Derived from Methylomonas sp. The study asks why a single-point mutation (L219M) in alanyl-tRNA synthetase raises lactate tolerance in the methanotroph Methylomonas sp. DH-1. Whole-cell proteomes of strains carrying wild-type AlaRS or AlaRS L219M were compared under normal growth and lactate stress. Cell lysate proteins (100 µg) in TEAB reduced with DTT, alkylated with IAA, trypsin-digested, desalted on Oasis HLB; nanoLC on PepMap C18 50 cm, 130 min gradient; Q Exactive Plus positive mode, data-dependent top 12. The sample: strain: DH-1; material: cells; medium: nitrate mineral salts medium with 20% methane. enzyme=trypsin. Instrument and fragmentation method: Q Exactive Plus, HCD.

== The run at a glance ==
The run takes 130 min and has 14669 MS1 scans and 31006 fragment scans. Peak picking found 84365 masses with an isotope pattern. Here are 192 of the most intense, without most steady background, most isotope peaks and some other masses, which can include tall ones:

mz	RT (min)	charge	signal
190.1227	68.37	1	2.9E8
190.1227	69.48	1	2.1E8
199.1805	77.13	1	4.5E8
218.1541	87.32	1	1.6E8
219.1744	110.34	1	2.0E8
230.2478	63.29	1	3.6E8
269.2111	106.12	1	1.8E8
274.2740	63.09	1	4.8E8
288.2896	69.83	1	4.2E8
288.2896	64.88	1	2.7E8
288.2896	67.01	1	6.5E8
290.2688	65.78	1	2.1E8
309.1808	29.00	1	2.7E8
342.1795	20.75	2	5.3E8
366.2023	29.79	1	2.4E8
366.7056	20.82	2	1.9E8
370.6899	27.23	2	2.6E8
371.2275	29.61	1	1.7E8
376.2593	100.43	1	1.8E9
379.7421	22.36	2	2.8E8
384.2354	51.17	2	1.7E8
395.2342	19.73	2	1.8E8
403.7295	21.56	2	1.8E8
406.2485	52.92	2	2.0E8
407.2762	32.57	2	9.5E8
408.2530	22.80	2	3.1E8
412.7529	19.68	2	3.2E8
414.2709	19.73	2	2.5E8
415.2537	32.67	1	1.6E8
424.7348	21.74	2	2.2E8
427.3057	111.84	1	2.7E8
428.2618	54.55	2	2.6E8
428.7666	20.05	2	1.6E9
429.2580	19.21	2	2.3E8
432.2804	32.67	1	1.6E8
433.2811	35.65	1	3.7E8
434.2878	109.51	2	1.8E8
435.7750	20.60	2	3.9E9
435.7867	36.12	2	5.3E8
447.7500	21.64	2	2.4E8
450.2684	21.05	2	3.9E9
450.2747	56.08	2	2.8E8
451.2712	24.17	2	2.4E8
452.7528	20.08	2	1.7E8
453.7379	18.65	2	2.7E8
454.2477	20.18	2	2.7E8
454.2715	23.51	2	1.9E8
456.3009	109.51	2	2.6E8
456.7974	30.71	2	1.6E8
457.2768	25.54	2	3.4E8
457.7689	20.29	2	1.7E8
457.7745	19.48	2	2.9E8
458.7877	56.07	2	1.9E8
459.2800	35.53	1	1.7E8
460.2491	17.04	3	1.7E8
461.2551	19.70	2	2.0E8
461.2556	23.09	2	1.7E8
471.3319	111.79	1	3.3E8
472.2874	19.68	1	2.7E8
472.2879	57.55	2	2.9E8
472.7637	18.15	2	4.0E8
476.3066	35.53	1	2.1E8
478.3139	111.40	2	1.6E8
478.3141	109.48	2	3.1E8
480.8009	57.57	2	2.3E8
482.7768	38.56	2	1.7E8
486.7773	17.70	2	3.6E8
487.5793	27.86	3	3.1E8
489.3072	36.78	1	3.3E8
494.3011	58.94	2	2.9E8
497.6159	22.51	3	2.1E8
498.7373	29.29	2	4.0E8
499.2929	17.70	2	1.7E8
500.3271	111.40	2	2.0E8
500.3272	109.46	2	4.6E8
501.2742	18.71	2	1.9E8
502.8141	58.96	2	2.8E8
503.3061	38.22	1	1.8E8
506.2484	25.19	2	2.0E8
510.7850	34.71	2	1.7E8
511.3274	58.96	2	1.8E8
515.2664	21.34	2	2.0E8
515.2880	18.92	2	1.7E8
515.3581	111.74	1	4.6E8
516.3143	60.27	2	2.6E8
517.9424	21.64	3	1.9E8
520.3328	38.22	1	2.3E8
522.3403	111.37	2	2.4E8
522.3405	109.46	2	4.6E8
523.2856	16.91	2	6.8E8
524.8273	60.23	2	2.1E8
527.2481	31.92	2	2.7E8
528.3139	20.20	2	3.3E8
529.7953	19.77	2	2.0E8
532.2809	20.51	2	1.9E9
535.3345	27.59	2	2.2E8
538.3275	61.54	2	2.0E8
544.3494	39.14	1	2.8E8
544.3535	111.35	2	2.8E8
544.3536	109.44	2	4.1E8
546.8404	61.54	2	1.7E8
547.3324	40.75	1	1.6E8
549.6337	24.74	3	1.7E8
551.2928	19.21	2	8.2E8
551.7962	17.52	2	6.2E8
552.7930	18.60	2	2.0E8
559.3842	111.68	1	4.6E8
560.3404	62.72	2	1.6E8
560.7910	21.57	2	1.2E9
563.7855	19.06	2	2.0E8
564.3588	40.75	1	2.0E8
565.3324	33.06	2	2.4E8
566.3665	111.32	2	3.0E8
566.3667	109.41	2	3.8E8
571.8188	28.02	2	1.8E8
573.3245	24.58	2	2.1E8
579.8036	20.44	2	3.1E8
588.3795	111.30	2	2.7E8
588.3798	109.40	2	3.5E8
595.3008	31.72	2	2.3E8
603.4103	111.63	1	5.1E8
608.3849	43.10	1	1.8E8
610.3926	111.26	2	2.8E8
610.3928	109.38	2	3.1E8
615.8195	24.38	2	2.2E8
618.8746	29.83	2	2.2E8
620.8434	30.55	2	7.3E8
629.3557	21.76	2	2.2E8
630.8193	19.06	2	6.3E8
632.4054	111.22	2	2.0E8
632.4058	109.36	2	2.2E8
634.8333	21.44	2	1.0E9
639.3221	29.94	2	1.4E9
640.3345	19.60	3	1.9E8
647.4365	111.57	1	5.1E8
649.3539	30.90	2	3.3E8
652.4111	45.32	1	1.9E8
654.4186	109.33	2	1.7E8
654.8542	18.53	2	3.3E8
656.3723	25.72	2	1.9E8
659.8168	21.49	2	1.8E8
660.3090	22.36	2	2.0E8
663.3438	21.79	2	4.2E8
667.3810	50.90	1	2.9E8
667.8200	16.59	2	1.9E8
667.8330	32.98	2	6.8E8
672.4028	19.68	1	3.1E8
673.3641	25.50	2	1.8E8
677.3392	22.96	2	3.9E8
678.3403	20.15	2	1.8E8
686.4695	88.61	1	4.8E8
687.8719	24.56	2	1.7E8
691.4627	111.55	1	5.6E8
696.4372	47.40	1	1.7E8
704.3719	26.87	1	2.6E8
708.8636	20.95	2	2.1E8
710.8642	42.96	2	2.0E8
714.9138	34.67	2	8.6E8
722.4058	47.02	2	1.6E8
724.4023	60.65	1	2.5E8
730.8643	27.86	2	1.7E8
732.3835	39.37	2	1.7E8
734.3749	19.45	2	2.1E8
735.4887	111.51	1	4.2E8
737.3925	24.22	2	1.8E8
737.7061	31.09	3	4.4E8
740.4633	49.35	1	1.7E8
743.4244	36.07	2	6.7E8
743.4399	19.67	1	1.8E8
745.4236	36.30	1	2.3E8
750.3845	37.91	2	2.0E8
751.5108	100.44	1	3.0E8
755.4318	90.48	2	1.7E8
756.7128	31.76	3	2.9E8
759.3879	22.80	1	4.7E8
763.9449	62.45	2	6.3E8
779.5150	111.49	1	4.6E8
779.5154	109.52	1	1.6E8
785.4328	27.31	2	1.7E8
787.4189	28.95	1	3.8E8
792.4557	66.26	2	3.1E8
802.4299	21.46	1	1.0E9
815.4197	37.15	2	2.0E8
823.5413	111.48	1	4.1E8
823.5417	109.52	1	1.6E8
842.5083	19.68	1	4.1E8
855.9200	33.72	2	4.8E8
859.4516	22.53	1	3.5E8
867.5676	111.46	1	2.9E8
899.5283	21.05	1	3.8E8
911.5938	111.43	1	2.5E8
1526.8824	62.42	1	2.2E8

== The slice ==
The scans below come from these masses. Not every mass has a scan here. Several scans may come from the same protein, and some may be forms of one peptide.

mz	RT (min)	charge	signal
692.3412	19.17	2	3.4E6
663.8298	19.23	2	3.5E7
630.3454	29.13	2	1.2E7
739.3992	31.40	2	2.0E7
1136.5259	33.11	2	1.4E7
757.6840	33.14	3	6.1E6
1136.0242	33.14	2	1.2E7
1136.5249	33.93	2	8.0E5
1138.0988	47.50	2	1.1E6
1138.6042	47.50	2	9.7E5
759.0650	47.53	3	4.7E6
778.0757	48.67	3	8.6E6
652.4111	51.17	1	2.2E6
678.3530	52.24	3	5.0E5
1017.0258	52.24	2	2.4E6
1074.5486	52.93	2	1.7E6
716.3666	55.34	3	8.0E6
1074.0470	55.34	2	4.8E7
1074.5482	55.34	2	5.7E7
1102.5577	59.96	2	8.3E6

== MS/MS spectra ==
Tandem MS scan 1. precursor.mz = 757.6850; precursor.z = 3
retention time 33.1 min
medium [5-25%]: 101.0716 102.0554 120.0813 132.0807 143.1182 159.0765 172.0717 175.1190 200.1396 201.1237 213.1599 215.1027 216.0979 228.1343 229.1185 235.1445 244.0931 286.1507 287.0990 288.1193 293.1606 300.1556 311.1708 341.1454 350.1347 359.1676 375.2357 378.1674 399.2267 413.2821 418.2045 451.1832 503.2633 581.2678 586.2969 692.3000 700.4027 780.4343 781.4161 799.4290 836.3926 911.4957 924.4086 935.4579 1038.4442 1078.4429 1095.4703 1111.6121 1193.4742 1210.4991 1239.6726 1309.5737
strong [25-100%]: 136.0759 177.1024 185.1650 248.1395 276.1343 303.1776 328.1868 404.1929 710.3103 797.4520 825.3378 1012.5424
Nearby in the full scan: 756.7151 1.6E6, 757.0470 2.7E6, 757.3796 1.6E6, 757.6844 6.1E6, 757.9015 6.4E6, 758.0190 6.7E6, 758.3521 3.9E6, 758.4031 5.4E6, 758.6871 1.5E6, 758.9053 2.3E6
Candidate: LVDIATGEYVDGNVDEYDQR
Posterior probability: 0.99
Other contenders: -
From: Na(+)-translocating NADH-quinone reductase subunit C (nqrC, A0A291IKB9, Methylomonas koyamae)
Fragment matches: 303.18 -> y2+, 825.34 -> y6+, 136.08 -> immonium Y, 185.17 -> a2+, 328.19 -> b3+, 710.31 -> y5+, 1210.50 -> y10+, 581.27 -> y4+, 175.12 -> y1+, 213.16 -> b2+, 1095.47 -> y9+, 399.23 -> int VDIA, 924.41 -> y7+, 201.12 -> int DI-CO, 101.07 -> immonium Q, 300.16 -> int DIA, 288.12 -> int TGE, 286.15 -> y2-NH3+, 418.20 -> y3+, 229.12 -> int DI, 350.13 -> int GEY, 692.30 -> y5-H2O+, 244.09 -> int DQ, 215.10 -> int VD, 172.07 -> int GN, 1193.47 -> y10-NH3+, 287.10 -> int DGN, 102.06 -> immonium E, 1309.57 -> y11+, 781.42 -> b8-H2O+, 1038.44 -> y8+, 378.17 -> int YVD, 1078.44 -> y9-NH3+, 451.18 -> int TGEY, 216.10 -> int DQ-CO, 159.08 -> int TG

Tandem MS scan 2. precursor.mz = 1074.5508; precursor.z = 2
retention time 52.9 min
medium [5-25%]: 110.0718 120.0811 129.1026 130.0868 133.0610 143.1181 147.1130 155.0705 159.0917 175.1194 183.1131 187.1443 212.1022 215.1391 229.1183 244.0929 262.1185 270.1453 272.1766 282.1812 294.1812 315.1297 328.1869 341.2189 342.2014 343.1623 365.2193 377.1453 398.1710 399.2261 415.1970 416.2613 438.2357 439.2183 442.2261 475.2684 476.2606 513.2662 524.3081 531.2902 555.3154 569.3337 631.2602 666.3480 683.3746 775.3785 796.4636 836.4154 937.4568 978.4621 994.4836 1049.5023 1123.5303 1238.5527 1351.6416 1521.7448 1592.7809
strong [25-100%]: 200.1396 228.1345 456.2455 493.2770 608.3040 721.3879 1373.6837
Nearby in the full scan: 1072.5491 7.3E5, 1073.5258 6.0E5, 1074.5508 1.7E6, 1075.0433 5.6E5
Candidate: NILDVAGLLDEGTDIDQAFK selected as M+1
Posterior probability: 0.99
Other contenders: -
From: Na(+)-translocating NADH-quinone reductase subunit C (nqrC, A0A291IKB9, Methylomonas koyamae)
Fragment matches: 200.14 -> a2+, 228.13 -> b2+, 608.30 -> y5+, 456.25 -> b4+, 493.28 -> y4+, 721.39 -> y6+, 341.22 -> b3+, 1238.55 -> y11+, 365.22 -> y3+, 294.18 -> y2+, 994.48 -> y9+, 1351.64 -> y12+, 1521.74 -> y14+, 1123.53 -> y10+, 120.08 -> immonium F, 328.19 -> int LDV, 342.20 -> int ILD, 147.11 -> y1+, 229.12 -> int LD, 1592.78 -> y15+, 666.35 -> b7-NH3+, 683.37 -> b7+, 343.16 -> int DVAG, 836.42 -> y7+, 475.27 -> y4-H2O+, 129.10 -> y1-H2O+, 244.09 -> int DQ, 399.23 -> int LDVA, 315.13 -> int DQA, 439.22 -> b4-NH3+, 555.32 -> b5+, 796.46 -> b8+, 937.46 -> y8+, 130.09 -> y1-NH3+, 438.24 -> b4-H2O+

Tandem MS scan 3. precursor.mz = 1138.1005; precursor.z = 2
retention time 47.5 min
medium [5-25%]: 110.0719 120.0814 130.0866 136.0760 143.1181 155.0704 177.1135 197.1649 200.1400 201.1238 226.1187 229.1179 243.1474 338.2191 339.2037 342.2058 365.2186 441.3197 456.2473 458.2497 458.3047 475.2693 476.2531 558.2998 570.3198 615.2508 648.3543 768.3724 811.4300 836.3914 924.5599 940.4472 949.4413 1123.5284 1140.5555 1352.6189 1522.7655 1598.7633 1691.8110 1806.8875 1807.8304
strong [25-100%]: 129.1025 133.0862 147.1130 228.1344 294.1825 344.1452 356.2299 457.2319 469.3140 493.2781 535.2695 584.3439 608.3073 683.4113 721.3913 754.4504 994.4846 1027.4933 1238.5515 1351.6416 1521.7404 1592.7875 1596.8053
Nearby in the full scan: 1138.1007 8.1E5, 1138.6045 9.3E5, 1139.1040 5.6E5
Candidate: KNILDVAGLLDEGTDIDQAFK
Posterior probability: 0.90
Other contenders: -
From: Na(+)-translocating NADH-quinone reductase subunit C (nqrC, A0A291IKB9, Methylomonas koyamae)
Fragment matches: 129.10 -> y1-H2O+, 1521.74 -> y14+, 1592.79 -> y15+, 584.34 -> b5+, 1351.64 -> y12+, 294.18 -> y2+, 608.31 -> y5+, 344.15 -> int DID, 493.28 -> y4+, 683.41 -> b6+, 721.39 -> y6+, 1238.55 -> y11+, 356.23 -> b3+, 228.13 -> int NI, 994.48 -> y9+, 147.11 -> y1+, 469.31 -> b4+, 754.45 -> b7+, 924.56 -> b9+, 1123.53 -> y10+, 201.12 -> int LD-CO, 229.12 -> int LD, 120.08 -> immonium F, 476.25 -> y4-NH3+, 338.22 -> b3-H2O+, 226.12 -> b2-NH3+, 456.25 -> int NILD, 365.22 -> y3+, 339.20 -> b3-NH3+, 1806.89 -> y17+, 200.14 -> int NI-CO, 342.21 -> int ILD, 243.15 -> b2+, 441.32 -> a4+, 475.27 -> y4-H2O+, 130.09 -> y1-NH3+

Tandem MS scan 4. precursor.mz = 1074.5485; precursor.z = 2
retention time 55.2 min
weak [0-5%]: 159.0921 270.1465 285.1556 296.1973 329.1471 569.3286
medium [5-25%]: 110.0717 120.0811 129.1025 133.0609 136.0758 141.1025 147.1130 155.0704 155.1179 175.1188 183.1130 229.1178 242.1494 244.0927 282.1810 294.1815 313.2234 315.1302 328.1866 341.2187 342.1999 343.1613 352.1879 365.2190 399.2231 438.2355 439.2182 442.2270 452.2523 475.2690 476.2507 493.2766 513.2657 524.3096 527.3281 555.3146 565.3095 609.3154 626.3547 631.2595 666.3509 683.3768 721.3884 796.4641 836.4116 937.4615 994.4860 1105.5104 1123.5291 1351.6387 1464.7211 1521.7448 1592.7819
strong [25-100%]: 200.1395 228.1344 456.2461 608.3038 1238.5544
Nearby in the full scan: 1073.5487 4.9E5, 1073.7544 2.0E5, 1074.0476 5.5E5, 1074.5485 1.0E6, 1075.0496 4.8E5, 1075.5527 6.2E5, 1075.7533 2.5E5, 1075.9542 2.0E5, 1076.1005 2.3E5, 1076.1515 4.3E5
Candidate: NILDVAGLLDEGTDIDQAFK selected as M+1
Posterior probability: 0.99
Other contenders: -
From: Na(+)-translocating NADH-quinone reductase subunit C (nqrC, A0A291IKB9, Methylomonas koyamae)
Fragment matches: 200.14 -> a2+, 228.13 -> b2+, 456.25 -> b4+, 608.30 -> y5+, 1238.55 -> y11+, 1521.74 -> y14+, 1351.64 -> y12+, 493.28 -> y4+, 341.22 -> b3+, 721.39 -> y6+, 994.49 -> y9+, 1592.78 -> y15+, 1123.53 -> y10+, 294.18 -> y2+, 365.22 -> y3+, 476.25 -> y4-NH3+, 328.19 -> int LDV, 147.11 -> y1+, 120.08 -> immonium F, 836.41 -> y7+, 343.16 -> int DVAG, 666.35 -> b7-NH3+, 683.38 -> b7+, 555.31 -> b5+, 439.22 -> b4-NH3+, 129.10 -> y1-H2O+, 229.12 -> int LD, 399.22 -> int LDVA, 342.20 -> int ILD, 315.13 -> int DQA, 475.27 -> y4-H2O+, 937.46 -> y8+, 796.46 -> b8+, 242.15 -> int AGL, 1105.51 -> y10-H2O+, 244.09 -> int DQ, 626.35 -> b6+, 1464.72 -> y13+, 438.24 -> b4-H2O+, 313.22 -> a3+

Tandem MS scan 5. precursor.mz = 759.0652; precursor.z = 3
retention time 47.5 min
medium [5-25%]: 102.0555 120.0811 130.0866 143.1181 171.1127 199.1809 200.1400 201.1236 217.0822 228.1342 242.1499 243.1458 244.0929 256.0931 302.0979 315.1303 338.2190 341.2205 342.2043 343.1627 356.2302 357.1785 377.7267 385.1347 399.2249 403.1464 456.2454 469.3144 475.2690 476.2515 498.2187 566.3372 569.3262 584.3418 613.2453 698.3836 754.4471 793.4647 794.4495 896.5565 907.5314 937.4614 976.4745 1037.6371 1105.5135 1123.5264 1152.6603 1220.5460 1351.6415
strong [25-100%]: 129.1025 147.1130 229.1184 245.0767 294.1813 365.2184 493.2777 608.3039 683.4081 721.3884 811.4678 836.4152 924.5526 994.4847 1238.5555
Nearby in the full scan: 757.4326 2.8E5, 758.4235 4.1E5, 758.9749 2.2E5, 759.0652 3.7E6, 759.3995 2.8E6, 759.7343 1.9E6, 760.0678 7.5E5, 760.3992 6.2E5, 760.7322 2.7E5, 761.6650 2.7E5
The same neutral mass as scan 3, in a different charge state and at about the same time. Shared peaks include scan 3's y3+, y4+, y5+, y6+, y9+, y10+, y11+ and y12+.
Candidate: KNILDVAGLLDEGTDIDQAFK
Posterior probability: 0.99
Other contenders: -
From: Na(+)-translocating NADH-quinone reductase subunit C (nqrC, A0A291IKB9, Methylomonas koyamae)
Fragment matches: 811.47 -> b8+, 924.55 -> b9+, 994.48 -> y9+, 608.30 -> y5+, 836.42 -> y7+, 721.39 -> y6+, 683.41 -> b6+, 1238.56 -> y11+, 294.18 -> y2+, 147.11 -> y1+, 493.28 -> y4+, 129.10 -> y1-H2O+, 229.12 -> int LD, 245.08 -> int DE, 365.22 -> y3+, 584.34 -> b5+, 476.25 -> y4-NH3+, 143.12 -> int VA-CO, 937.46 -> y8+, 120.08 -> immonium F, 244.09 -> int DQ, 754.45 -> b7+, 1123.53 -> y10+, 217.08 -> int TD, 130.09 -> y1-NH3+, 102.06 -> immonium E, 469.31 -> b4+, 315.13 -> int DQA, 456.25 -> int NILD, 201.12 -> int LD-CO, 356.23 -> b3+, 896.56 -> a9+, 171.11 -> int VA, 1105.51 -> y10-H2O+, 342.20 -> b6++, 976.47 -> y9-H2O+, 228.13 -> int NI, 1220.55 -> y11-H2O+, 1037.64 -> b10+, 1152.66 -> b11+, 242.15 -> int AGL, 475.27 -> y4-H2O+, 399.22 -> int LDVA, 357.18 -> int IDQ, 302.10 -> int DEG, 243.15 -> b2+, 377.73 -> b7++, 200.14 -> int NI-CO, 341.22 -> int NIL, 338.22 -> b3-H2O+, 793.46 -> b8-H2O+, 1351.64 -> y12+, 343.16 -> int DVAG, 907.53 -> b9-NH3+, 403.15 -> int DEGT

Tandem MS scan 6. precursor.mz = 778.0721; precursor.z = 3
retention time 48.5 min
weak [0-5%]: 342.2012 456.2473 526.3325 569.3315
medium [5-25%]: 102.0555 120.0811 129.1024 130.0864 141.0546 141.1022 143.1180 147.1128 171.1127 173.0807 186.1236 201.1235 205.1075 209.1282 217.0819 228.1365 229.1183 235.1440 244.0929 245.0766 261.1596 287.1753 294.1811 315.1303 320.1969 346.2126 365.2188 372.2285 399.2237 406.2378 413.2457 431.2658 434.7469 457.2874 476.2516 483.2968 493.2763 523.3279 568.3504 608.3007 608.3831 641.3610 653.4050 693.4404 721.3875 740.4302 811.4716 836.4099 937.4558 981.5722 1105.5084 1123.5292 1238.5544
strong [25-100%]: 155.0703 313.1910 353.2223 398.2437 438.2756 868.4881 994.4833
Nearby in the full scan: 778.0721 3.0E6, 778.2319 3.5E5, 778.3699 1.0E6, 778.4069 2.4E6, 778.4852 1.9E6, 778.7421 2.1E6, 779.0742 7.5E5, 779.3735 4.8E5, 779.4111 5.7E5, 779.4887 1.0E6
Compared with scan 3, the neutral mass is about 57.01 Da heavier. Recurring here: that scan's y2+, y3+, y4+, y5+, y6+, y9+, y10+ and y11+. Moved by the same mass: scan 3's b3+ to 413.25, b4+ to 526.33, b5+ to 641.36, b6+ to 740.43, b7+ to 811.47.
Candidate: [+57.0215]-KNILDVAGLLDEGTDIDQAFK
Posterior probability: 0.85
Other contenders: -
From: Na(+)-translocating NADH-quinone reductase subunit C (nqrC, A0A291IKB9, Methylomonas koyamae)
Fragment matches: 868.49 -> b8+, 994.48 -> y9+, 981.57 -> b9+, 608.30 -> y5+, 1238.55 -> y11+, 721.39 -> y6+, 836.41 -> y7+, 294.18 -> y2+, 641.36 -> b5+, 493.28 -> y4+, 740.43 -> b6+, 147.11 -> y1+, 365.22 -> y3+, 129.10 -> y1-H2O+, 476.25 -> y4-NH3+, 130.09 -> y1-NH3+, 937.46 -> y8+, 1123.53 -> y10+, 811.47 -> b7+, 120.08 -> immonium F, 413.25 -> b3+, 406.24 -> b7++, 102.06 -> immonium E, 315.13 -> int DQA, 1105.51 -> y10-H2O+, 399.22 -> int LDVA, 186.12 -> b1+, 434.75 -> b8++, 456.25 -> int NILD, 342.20 -> int ILD, 526.33 -> b4+

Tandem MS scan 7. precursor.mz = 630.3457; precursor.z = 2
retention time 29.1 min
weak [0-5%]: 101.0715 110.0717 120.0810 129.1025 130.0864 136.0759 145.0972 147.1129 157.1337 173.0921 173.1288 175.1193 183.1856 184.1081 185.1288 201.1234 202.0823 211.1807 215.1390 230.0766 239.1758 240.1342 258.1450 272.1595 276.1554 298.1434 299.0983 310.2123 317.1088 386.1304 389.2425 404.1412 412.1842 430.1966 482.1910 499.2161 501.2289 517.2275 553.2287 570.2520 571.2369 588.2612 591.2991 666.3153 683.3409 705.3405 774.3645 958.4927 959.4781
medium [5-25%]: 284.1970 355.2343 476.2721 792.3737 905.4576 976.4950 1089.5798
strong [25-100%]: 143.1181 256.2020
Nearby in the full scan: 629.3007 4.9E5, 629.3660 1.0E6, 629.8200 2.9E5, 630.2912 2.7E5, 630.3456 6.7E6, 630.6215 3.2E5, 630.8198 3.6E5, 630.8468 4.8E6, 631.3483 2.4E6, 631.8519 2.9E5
Candidate: [+57.0215]-ILALSNDSLEK
Posterior probability: 0.85
Other contenders: -
From: Na(+)-translocating NADH-quinone reductase subunit C (nqrC, A0A291IKB9, Methylomonas koyamae)
Fragment matches: 143.12 -> a1+, 256.20 -> a2+, 976.50 -> y9+, 284.20 -> b2+, 792.37 -> y7+, 476.27 -> y4+, 905.46 -> y8+, 355.23 -> b3+, 1089.58 -> y10+, 129.10 -> y1-H2O+, 258.15 -> y2-H2O+, 147.11 -> y1+, 317.11 -> int SND, 276.16 -> y2+, 705.34 -> y6+, 591.30 -> y5+, 185.13 -> int LA, 389.24 -> y3+, 157.13 -> int LA-CO, 130.09 -> y1-NH3+, 404.14 -> int SNDS, 201.12 -> int LS, 299.10 -> int SND-H2O, 430.20 -> int LSND, 958.49 -> y9-H2O+, 173.13 -> int LS-CO, 230.08 -> int ND, 202.08 -> int SN, 272.16 -> int ALS, 774.36 -> y7-H2O+

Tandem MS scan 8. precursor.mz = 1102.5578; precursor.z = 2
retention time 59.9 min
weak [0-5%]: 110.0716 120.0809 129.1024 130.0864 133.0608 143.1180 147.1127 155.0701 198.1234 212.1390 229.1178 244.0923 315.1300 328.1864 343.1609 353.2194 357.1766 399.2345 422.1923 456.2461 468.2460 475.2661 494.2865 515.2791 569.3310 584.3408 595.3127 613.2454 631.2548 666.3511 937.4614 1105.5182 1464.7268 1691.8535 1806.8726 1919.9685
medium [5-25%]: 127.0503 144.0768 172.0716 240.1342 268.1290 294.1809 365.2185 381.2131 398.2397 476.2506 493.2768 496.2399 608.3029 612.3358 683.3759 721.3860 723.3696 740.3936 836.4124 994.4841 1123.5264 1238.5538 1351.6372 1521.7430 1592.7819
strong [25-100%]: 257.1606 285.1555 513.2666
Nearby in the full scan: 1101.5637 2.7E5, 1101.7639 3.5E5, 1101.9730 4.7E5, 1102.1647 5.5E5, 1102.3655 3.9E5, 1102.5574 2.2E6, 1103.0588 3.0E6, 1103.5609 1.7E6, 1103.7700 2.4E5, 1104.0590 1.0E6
Compared with scan 5, the neutral mass is about 71.07 Da lighter. The peaks in common include that scan's y5+, y6+, y7+, y8+, y9+, y10+, y11+ and y12+. Shifted by that mass: that scan's b2+ to 172.07 (b1+ here), b3+ to 285.16 (b2+ here), b4+ to 398.24 (b3+ here), b5+ to 513.27 (b4+ here), b6+ to 612.34 (b5+ here).
Candidate: [+57.0215]-NILDVAGLLDEGTDIDQAFK
Posterior probability: 0.60
Other contenders: -
From: Na(+)-translocating NADH-quinone reductase subunit C (nqrC, A0A291IKB9, Methylomonas koyamae), if the peptide is right
Fragment matches: 257.16 -> a2+, 285.16 -> b2+, 513.27 -> b4+, 144.08 -> a1+, 608.30 -> y5+, 398.24 -> b3+, 612.34 -> b5+, 493.28 -> y4+, 1521.74 -> y14+, 1351.64 -> y12+, 740.39 -> b7+, 1238.55 -> y11+, 721.39 -> y6+, 172.07 -> b1+, 994.48 -> y9+, 1592.78 -> y15+, 1123.53 -> y10+, 496.24 -> b4-NH3+, 268.13 -> b2-NH3+, 365.22 -> y3+, 381.21 -> b3-NH3+, 294.18 -> y2+, 476.25 -> y4-NH3+, 723.37 -> b7-NH3+, 836.41 -> y7+, 683.38 -> b6+, 147.11 -> y1+, 584.34 -> a5+, 1105.52 -> y10-H2O+, 129.10 -> y1-H2O+, 315.13 -> int DQA, 229.12 -> int LD, 937.46 -> y8+, 595.31 -> b5-NH3+, 475.27 -> y4-H2O+, 666.35 -> b6-NH3+, 1464.73 -> y13+, 328.19 -> int LDV, 1806.87 -> y17+, 244.09 -> int DQ, 1691.85 -> y16+, 343.16 -> int DVAG, 357.18 -> int IDQ, 1919.97 -> y18+, 130.09 -> y1-NH3+, 120.08 -> immonium F

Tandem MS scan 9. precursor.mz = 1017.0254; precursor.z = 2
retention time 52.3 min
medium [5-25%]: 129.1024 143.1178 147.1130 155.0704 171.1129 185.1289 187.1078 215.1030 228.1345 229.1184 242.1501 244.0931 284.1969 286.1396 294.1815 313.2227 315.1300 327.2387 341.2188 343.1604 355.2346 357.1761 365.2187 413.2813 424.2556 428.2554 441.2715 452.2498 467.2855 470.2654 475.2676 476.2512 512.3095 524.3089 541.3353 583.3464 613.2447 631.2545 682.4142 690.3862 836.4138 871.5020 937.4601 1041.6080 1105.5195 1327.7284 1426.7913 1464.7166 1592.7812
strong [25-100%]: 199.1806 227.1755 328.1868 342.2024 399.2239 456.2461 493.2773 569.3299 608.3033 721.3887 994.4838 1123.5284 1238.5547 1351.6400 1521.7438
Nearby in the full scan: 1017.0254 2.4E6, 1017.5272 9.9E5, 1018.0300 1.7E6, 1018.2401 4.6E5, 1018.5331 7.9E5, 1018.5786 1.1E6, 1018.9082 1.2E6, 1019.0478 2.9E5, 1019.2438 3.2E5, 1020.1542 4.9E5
Compared with scan 5, this peptide measures about 242.14 Da lighter. Shared peaks include scan 5's y5+, y6+, y7+, y8+, y9+, y10+, y11+ and y12+. Shifted by that mass: scan 5's b4+ to 227.18 (b2+ here), b5+ to 342.20 (b3+ here), b6+ to 441.27 (b4+ here), b7+ to 512.31 (b5+ here), b8+ to 569.33 (b6+ here).
Candidate: ILDVAGLLDEGTDIDQAFK
Posterior probability: 0.99
Other contenders: -
From: Na(+)-translocating NADH-quinone reductase subunit C (nqrC, A0A291IKB9, Methylomonas koyamae)
Fragment matches: 342.20 -> b3+, 1238.55 -> y11+, 1351.64 -> y12+, 199.18 -> a2+, 227.18 -> b2+, 608.30 -> y5+, 994.48 -> y9+, 493.28 -> y4+, 569.33 -> b6+, 399.22 -> int LDVA, 1521.74 -> y14+, 721.39 -> y6+, 1123.53 -> y10+, 328.19 -> int LDV, 286.14 -> int DVA, 187.11 -> int DV-CO, 1592.78 -> y15+, 476.25 -> y4-NH3+, 242.15 -> int AGL, 343.16 -> int DVAG, 365.22 -> y3+, 294.18 -> y2+, 355.23 -> int AGLL, 541.34 -> a6+, 215.10 -> int DV, 836.41 -> y7+, 229.12 -> int LD, 171.11 -> int VA, 147.11 -> y1+, 441.27 -> b4+, 682.41 -> b7+, 341.22 -> int VAGL, 129.10 -> y1-H2O+, 284.20 -> int GLL, 228.13 -> int VAG, 315.13 -> int DQA, 1105.52 -> y10-H2O+, 1464.72 -> y13+, 475.27 -> y4-H2O+, 937.46 -> y8+, 357.18 -> int IDQ, 512.31 -> b5+, 244.09 -> int DQ, 143.12 -> int VA-CO

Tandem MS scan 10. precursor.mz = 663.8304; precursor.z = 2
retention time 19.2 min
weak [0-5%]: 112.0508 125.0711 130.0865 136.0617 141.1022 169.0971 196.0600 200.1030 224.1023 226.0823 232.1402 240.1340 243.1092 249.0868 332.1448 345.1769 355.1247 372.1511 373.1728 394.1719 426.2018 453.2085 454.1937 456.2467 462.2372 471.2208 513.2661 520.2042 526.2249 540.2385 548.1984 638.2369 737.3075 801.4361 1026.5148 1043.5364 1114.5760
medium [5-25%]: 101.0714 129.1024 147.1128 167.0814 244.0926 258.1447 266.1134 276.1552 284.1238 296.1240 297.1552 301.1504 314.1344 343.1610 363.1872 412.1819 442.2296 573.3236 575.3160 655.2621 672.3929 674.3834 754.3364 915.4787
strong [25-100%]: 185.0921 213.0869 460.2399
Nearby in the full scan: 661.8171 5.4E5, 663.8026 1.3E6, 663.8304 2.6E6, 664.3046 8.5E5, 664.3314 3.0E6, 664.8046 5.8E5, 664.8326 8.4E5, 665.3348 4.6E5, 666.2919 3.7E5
Candidate: DPAQNEVIPSEK
Posterior probability: 0.99
Other contenders: -
From: Na(+)-translocating NADH-quinone reductase subunit C (nqrC, A0A291IKB9, Methylomonas koyamae)
Fragment matches: 460.24 -> y4+, 185.09 -> a2+, 213.09 -> b2+, 284.12 -> b3+, 573.32 -> y5+, 363.19 -> y3+, 343.16 -> int NEV, 442.23 -> y4-H2O+, 266.11 -> b3-H2O+, 147.11 -> y1+, 915.48 -> y8+, 276.16 -> y2+, 412.18 -> b4+, 258.14 -> y2-H2O+, 297.16 -> int PAQ, 129.10 -> y1-H2O+, 244.09 -> int NE, 314.13 -> int PSE, 296.12 -> int PSE-H2O, 754.34 -> b7+, 101.07 -> immonium Q, 672.39 -> y6+, 655.26 -> b6+, 130.09 -> y1-NH3+, 801.44 -> y7+, 141.10 -> int PA-CO, 169.10 -> int PA, 638.24 -> b6-NH3+, 372.15 -> int QNE, 1026.51 -> y9-NH3+, 540.24 -> int PAQNE, 471.22 -> int QNEV, 200.10 -> int AQ, 737.31 -> b7-NH3+, 1114.58 -> y10+, 345.18 -> y3-H2O+, 1043.54 -> y9+, 526.22 -> b5+, 226.08 -> int NE-H2O, 243.11 -> int QN, 394.17 -> b4-H2O+, 456.25 -> int NEVI, 513.27 -> y9-H2O++

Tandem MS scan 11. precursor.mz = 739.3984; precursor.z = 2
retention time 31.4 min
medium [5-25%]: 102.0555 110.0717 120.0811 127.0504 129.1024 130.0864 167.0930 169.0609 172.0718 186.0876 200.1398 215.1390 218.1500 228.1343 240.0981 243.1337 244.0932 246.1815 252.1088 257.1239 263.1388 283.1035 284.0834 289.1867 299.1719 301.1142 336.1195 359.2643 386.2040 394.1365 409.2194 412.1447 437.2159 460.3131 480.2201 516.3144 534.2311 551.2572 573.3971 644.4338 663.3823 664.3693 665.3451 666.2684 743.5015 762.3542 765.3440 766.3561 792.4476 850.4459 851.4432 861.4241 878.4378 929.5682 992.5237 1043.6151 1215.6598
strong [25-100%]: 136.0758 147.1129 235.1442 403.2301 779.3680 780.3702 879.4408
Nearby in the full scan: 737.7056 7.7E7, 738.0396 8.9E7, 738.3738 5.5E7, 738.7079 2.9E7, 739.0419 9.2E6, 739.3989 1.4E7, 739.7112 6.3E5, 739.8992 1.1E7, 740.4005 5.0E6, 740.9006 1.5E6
Candidate: VYGDNGEVALTLVK
Posterior probability: 0.99
Other contenders: -
From: Na(+)-translocating NADH-quinone reductase subunit C (nqrC, A0A291IKB9, Methylomonas koyamae)
Fragment matches: 136.08 -> immonium Y, 235.14 -> a2+, 147.11 -> y1+, 102.06 -> immonium E, 1215.66 -> y12+, 644.43 -> y6+, 129.10 -> y1-H2O+, 130.09 -> y1-NH3+, 460.31 -> y4+, 263.14 -> b2+, 743.50 -> y7+, 929.57 -> y9+, 301.11 -> int NGE, 283.10 -> int NGE-H2O, 246.18 -> y2+, 573.40 -> y5+, 336.12 -> int YGD, 359.26 -> y3+, 1043.62 -> y10+

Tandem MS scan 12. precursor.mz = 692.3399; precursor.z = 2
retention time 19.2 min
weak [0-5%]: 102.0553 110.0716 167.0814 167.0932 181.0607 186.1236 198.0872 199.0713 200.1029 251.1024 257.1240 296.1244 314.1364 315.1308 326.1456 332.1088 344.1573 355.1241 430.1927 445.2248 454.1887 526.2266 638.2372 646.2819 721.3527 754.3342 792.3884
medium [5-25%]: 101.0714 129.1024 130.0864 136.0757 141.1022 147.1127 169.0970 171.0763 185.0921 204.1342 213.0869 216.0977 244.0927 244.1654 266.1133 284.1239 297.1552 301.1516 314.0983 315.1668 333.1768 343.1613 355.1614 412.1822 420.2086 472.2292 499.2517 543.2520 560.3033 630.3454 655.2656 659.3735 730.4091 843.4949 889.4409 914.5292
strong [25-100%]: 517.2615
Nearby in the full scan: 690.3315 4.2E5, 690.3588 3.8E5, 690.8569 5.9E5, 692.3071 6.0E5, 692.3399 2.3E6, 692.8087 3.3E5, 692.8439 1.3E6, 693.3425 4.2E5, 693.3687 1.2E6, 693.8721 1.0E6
Relative to scan 10, the neutral mass is about 57.02 Da heavier. Shared peaks include scan 10's b2+, b3+, b4+, b5+, b6+, b7+ and y1+. Moved by the same mass: scan 10's y2+ to 333.18, y3+ to 420.21, y4+ to 517.26, y5+ to 630.35.
Candidate: DPAQNEVIPSE[+57.0215]K
Posterior probability: 0.75
Other contenders: -
From: Na(+)-translocating NADH-quinone reductase subunit C (nqrC, A0A291IKB9, Methylomonas koyamae), if the peptide is right
Fragment matches: 517.26 -> y4+, 101.07 -> immonium Q, 213.09 -> b2+, 185.09 -> a2+, 284.12 -> b3+, 630.35 -> y5+, 420.21 -> y3+, 169.10 -> int PA, 343.16 -> int NEV, 141.10 -> int PA-CO, 333.18 -> y2+, 266.11 -> b3-H2O+, 412.18 -> b4+, 129.10 -> y1-H2O+, 297.16 -> int PAQ, 244.09 -> int NE, 499.25 -> y4-H2O+, 315.17 -> y2-H2O+, 130.09 -> y1-NH3+, 147.11 -> y1+, 216.10 -> int NE-CO, 655.27 -> b6+, 200.10 -> int AQ, 638.24 -> b6-NH3+, 754.33 -> b7+, 102.06 -> immonium E, 526.23 -> b5+

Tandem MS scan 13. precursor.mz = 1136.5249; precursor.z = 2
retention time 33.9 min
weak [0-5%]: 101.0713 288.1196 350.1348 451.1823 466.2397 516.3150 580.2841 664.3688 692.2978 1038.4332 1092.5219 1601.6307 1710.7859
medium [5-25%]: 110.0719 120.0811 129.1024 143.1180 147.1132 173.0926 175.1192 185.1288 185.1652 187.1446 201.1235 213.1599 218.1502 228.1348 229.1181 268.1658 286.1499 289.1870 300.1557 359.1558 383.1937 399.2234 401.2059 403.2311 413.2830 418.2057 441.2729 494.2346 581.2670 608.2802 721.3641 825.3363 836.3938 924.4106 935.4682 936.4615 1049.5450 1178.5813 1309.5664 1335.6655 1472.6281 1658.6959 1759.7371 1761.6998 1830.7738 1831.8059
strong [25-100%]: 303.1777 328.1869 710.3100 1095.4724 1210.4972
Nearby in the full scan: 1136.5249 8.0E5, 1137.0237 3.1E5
Candidate: LVDIATGEYVDGNVDEYDQR selected as M+1
Posterior probability: 0.99
Other contenders: -
From: Na(+)-translocating NADH-quinone reductase subunit C (nqrC, A0A291IKB9, Methylomonas koyamae)
Fragment matches: 303.18 -> y2+, 328.19 -> b3+, 1095.47 -> y9+, 1210.50 -> y10+, 710.31 -> y5+, 185.17 -> a2+, 213.16 -> b2+, 1309.57 -> y11+, 201.12 -> int DI-CO, 1472.63 -> y12+, 300.16 -> int DIA, 1658.70 -> y14+, 1759.74 -> y15+, 825.34 -> y6+, 399.22 -> int VDIA, 175.12 -> y1+, 581.27 -> y4+, 229.12 -> int DI, 1830.77 -> y16+, 418.21 -> y3+, 924.41 -> y7+, 185.13 -> int IA, 286.15 -> y2-NH3+, 441.27 -> b4+, 401.21 -> int DIAT, 173.09 -> int AT, 359.16 -> int ATGE, 288.12 -> int TGE, 350.13 -> int GEY, 692.30 -> y5-H2O+, 451.18 -> int TGEY, 101.07 -> immonium Q

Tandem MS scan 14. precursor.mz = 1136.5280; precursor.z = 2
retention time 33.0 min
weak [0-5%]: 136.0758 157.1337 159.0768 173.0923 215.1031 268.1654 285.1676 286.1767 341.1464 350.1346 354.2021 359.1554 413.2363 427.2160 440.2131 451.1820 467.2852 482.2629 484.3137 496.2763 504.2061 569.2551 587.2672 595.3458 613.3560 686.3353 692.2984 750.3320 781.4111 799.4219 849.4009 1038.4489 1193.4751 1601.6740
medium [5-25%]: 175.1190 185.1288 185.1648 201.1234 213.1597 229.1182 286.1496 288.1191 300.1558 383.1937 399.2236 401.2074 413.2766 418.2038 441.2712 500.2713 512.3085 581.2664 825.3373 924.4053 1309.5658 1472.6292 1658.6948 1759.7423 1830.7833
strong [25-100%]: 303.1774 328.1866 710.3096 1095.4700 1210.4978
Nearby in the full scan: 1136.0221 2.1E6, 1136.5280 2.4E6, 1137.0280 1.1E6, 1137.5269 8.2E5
Candidate: LVDIATGEYVDGNVDEYDQR selected as M+1
Posterior probability: 0.99
Other contenders: -
From: Na(+)-translocating NADH-quinone reductase subunit C (nqrC, A0A291IKB9, Methylomonas koyamae)
Fragment matches: 303.18 -> y2+, 328.19 -> b3+, 1095.47 -> y9+, 1210.50 -> y10+, 710.31 -> y5+, 185.16 -> a2+, 213.16 -> b2+, 1309.57 -> y11+, 1472.63 -> y12+, 201.12 -> int DI-CO, 300.16 -> int DIA, 1658.69 -> y14+, 825.34 -> y6+, 399.22 -> int VDIA, 1759.74 -> y15+, 229.12 -> int DI, 581.27 -> y4+, 413.28 -> a4+, 175.12 -> y1+, 418.20 -> y3+, 1830.78 -> y16+, 185.13 -> int IA, 441.27 -> b4+, 924.41 -> y7+, 286.15 -> y2-NH3+, 288.12 -> int TGE, 512.31 -> b5+, 1038.45 -> y8+, 1601.67 -> y13+, 268.17 -> int IAT-H2O, 350.13 -> int GEY, 359.16 -> int ATGE, 484.31 -> a5+, 799.42 -> b8+, 692.30 -> y5-H2O+, 451.18 -> int TGEY, 136.08 -> immonium Y, 173.09 -> int AT, 1193.48 -> y10-NH3+, 215.10 -> int VD, 285.17 -> y2-H2O+, 286.18 -> int IAT, 157.13 -> int IA-CO, 781.41 -> b8-H2O+, 159.08 -> int TG, 595.35 -> b6-H2O+, 613.36 -> b6+

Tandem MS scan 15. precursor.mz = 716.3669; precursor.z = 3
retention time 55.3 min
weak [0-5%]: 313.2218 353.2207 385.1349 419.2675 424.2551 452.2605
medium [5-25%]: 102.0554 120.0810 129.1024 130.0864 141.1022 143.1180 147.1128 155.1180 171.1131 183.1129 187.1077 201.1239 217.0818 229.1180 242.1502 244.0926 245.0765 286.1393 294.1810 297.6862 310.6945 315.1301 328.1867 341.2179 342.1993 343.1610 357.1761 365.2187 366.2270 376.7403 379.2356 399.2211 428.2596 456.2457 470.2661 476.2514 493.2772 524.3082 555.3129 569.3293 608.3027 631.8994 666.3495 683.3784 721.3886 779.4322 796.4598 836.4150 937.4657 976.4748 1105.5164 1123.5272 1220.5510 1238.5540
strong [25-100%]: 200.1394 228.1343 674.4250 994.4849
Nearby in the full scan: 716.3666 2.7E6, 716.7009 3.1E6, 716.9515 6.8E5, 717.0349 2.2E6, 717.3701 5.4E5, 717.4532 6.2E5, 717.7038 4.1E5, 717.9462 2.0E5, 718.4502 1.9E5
Against scan 9, the neutral mass is about 114.04 Da heavier. Recurring here: that scan's y4+, y5+, y6+, y7+, y8+, y9+, y10+ and y11+. Moved by the same mass: that scan's b2+ to 341.22 (b3+ here), b3+ to 456.25 (b4+ here), b4+ to 555.31 (b5+ here), b6+ to 683.38 (b7+ here), b7+ to 796.46 (b8+ here).
Candidate: NILDVAGLLDEGTDIDQAFK
Posterior probability: 0.99
Other contenders: -
From: Na(+)-translocating NADH-quinone reductase subunit C (nqrC, A0A291IKB9, Methylomonas koyamae)
Fragment matches: 200.14 -> a2+, 228.13 -> b2+, 994.48 -> y9+, 608.30 -> y5+, 456.25 -> b4+, 836.42 -> y7+, 229.12 -> int LD, 721.39 -> y6+, 294.18 -> y2+, 183.11 -> y3++, 147.11 -> y1+, 493.28 -> y4+, 365.22 -> y3+, 245.08 -> int DE, 341.22 -> b3+, 217.08 -> int TD, 683.38 -> b7+, 102.06 -> immonium E, 242.15 -> int AGL, 476.25 -> y4-NH3+, 1238.55 -> y11+, 343.16 -> int DVAG, 130.09 -> y1-NH3+, 129.10 -> y1-H2O+, 201.12 -> int LD-CO, 666.35 -> b7-NH3+, 315.13 -> int DQA, 244.09 -> int DQ, 976.47 -> y9-H2O+, 937.47 -> y8+, 357.18 -> int IDQ, 1220.55 -> y11-H2O+, 171.11 -> int VA, 796.46 -> b8+, 1105.52 -> y10-H2O+, 143.12 -> int VA-CO, 120.08 -> immonium F, 1123.53 -> y10+, 328.19 -> int LDV, 399.22 -> int LDVA, 555.31 -> b5+, 286.14 -> int DVA, 779.43 -> b8-NH3+, 313.22 -> a3+

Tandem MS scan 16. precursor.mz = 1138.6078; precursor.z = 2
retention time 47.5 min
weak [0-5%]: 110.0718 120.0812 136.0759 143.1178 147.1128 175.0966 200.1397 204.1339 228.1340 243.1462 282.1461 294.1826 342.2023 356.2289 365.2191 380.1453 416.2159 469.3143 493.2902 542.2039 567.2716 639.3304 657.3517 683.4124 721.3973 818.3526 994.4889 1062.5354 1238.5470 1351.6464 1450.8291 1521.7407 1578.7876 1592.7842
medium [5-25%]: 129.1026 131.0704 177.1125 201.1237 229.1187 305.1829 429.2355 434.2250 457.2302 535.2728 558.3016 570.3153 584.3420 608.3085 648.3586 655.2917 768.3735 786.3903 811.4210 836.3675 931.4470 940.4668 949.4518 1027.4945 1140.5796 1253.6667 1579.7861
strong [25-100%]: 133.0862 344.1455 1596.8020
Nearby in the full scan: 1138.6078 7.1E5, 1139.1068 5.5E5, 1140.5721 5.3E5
Candidate: KNILDVAGLLDEGTDIDQAFK selected as M+1
Posterior probability: 0.90
Other contenders: -
From: Na(+)-translocating NADH-quinone reductase subunit C (nqrC, A0A291IKB9, Methylomonas koyamae)
Fragment matches: 129.10 -> y1-H2O+, 608.31 -> y5+, 584.34 -> b5+, 1592.78 -> y15+, 147.11 -> y1+, 1521.74 -> y14+, 294.18 -> y2+, 721.40 -> y6+, 356.23 -> b3+, 683.41 -> b6+, 469.31 -> b4+, 1351.65 -> y12+, 1238.55 -> y11+, 994.49 -> y9+, 365.22 -> y3+, 120.08 -> immonium F, 243.15 -> b2+

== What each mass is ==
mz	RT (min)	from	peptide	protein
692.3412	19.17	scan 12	DPAQNEVIPSE[+57.0215]K (uncertain)	nqrC, if the peptide is right
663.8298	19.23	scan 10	DPAQNEVIPSEK	nqrC
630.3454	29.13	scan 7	[+57.0215]-ILALSNDSLEK	nqrC
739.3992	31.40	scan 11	VYGDNGEVALTLVK	nqrC
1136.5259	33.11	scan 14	LVDIATGEYVDGNVDEYDQR selected as M+1	nqrC
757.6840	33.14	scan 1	LVDIATGEYVDGNVDEYDQR	nqrC
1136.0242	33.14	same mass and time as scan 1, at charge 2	LVDIATGEYVDGNVDEYDQR	nqrC
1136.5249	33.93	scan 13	LVDIATGEYVDGNVDEYDQR selected as M+1	nqrC
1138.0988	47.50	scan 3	KNILDVAGLLDEGTDIDQAFK	nqrC
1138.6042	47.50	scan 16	KNILDVAGLLDEGTDIDQAFK selected as M+1	nqrC
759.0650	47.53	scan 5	KNILDVAGLLDEGTDIDQAFK	nqrC
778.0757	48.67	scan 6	[+57.0215]-KNILDVAGLLDEGTDIDQAFK	nqrC
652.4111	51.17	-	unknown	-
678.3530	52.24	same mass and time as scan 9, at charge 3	ILDVAGLLDEGTDIDQAFK	nqrC
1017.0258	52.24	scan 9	ILDVAGLLDEGTDIDQAFK	nqrC
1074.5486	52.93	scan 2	NILDVAGLLDEGTDIDQAFK selected as M+1	nqrC
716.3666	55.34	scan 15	NILDVAGLLDEGTDIDQAFK	nqrC
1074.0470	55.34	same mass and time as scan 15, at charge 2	NILDVAGLLDEGTDIDQAFK	nqrC
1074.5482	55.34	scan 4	NILDVAGLLDEGTDIDQAFK selected as M+1	nqrC
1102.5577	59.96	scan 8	[+57.0215]-NILDVAGLLDEGTDIDQAFK (uncertain)	nqrC, if the peptide is right

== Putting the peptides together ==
- Scans 1, 2, 3, 4, 5, 6, 7, 9, 10, 11, 13, 14, 15 and 16: 7 peptides of Na(+)-translocating NADH-quinone reductase subunit C (nqrC, A0A291IKB9, Methylomonas koyamae). These scans cover residues 29-39, 76-96, 103-122, 127-138 and 222-235 of its 286 residues. Scans 8 and 12 may belong here too.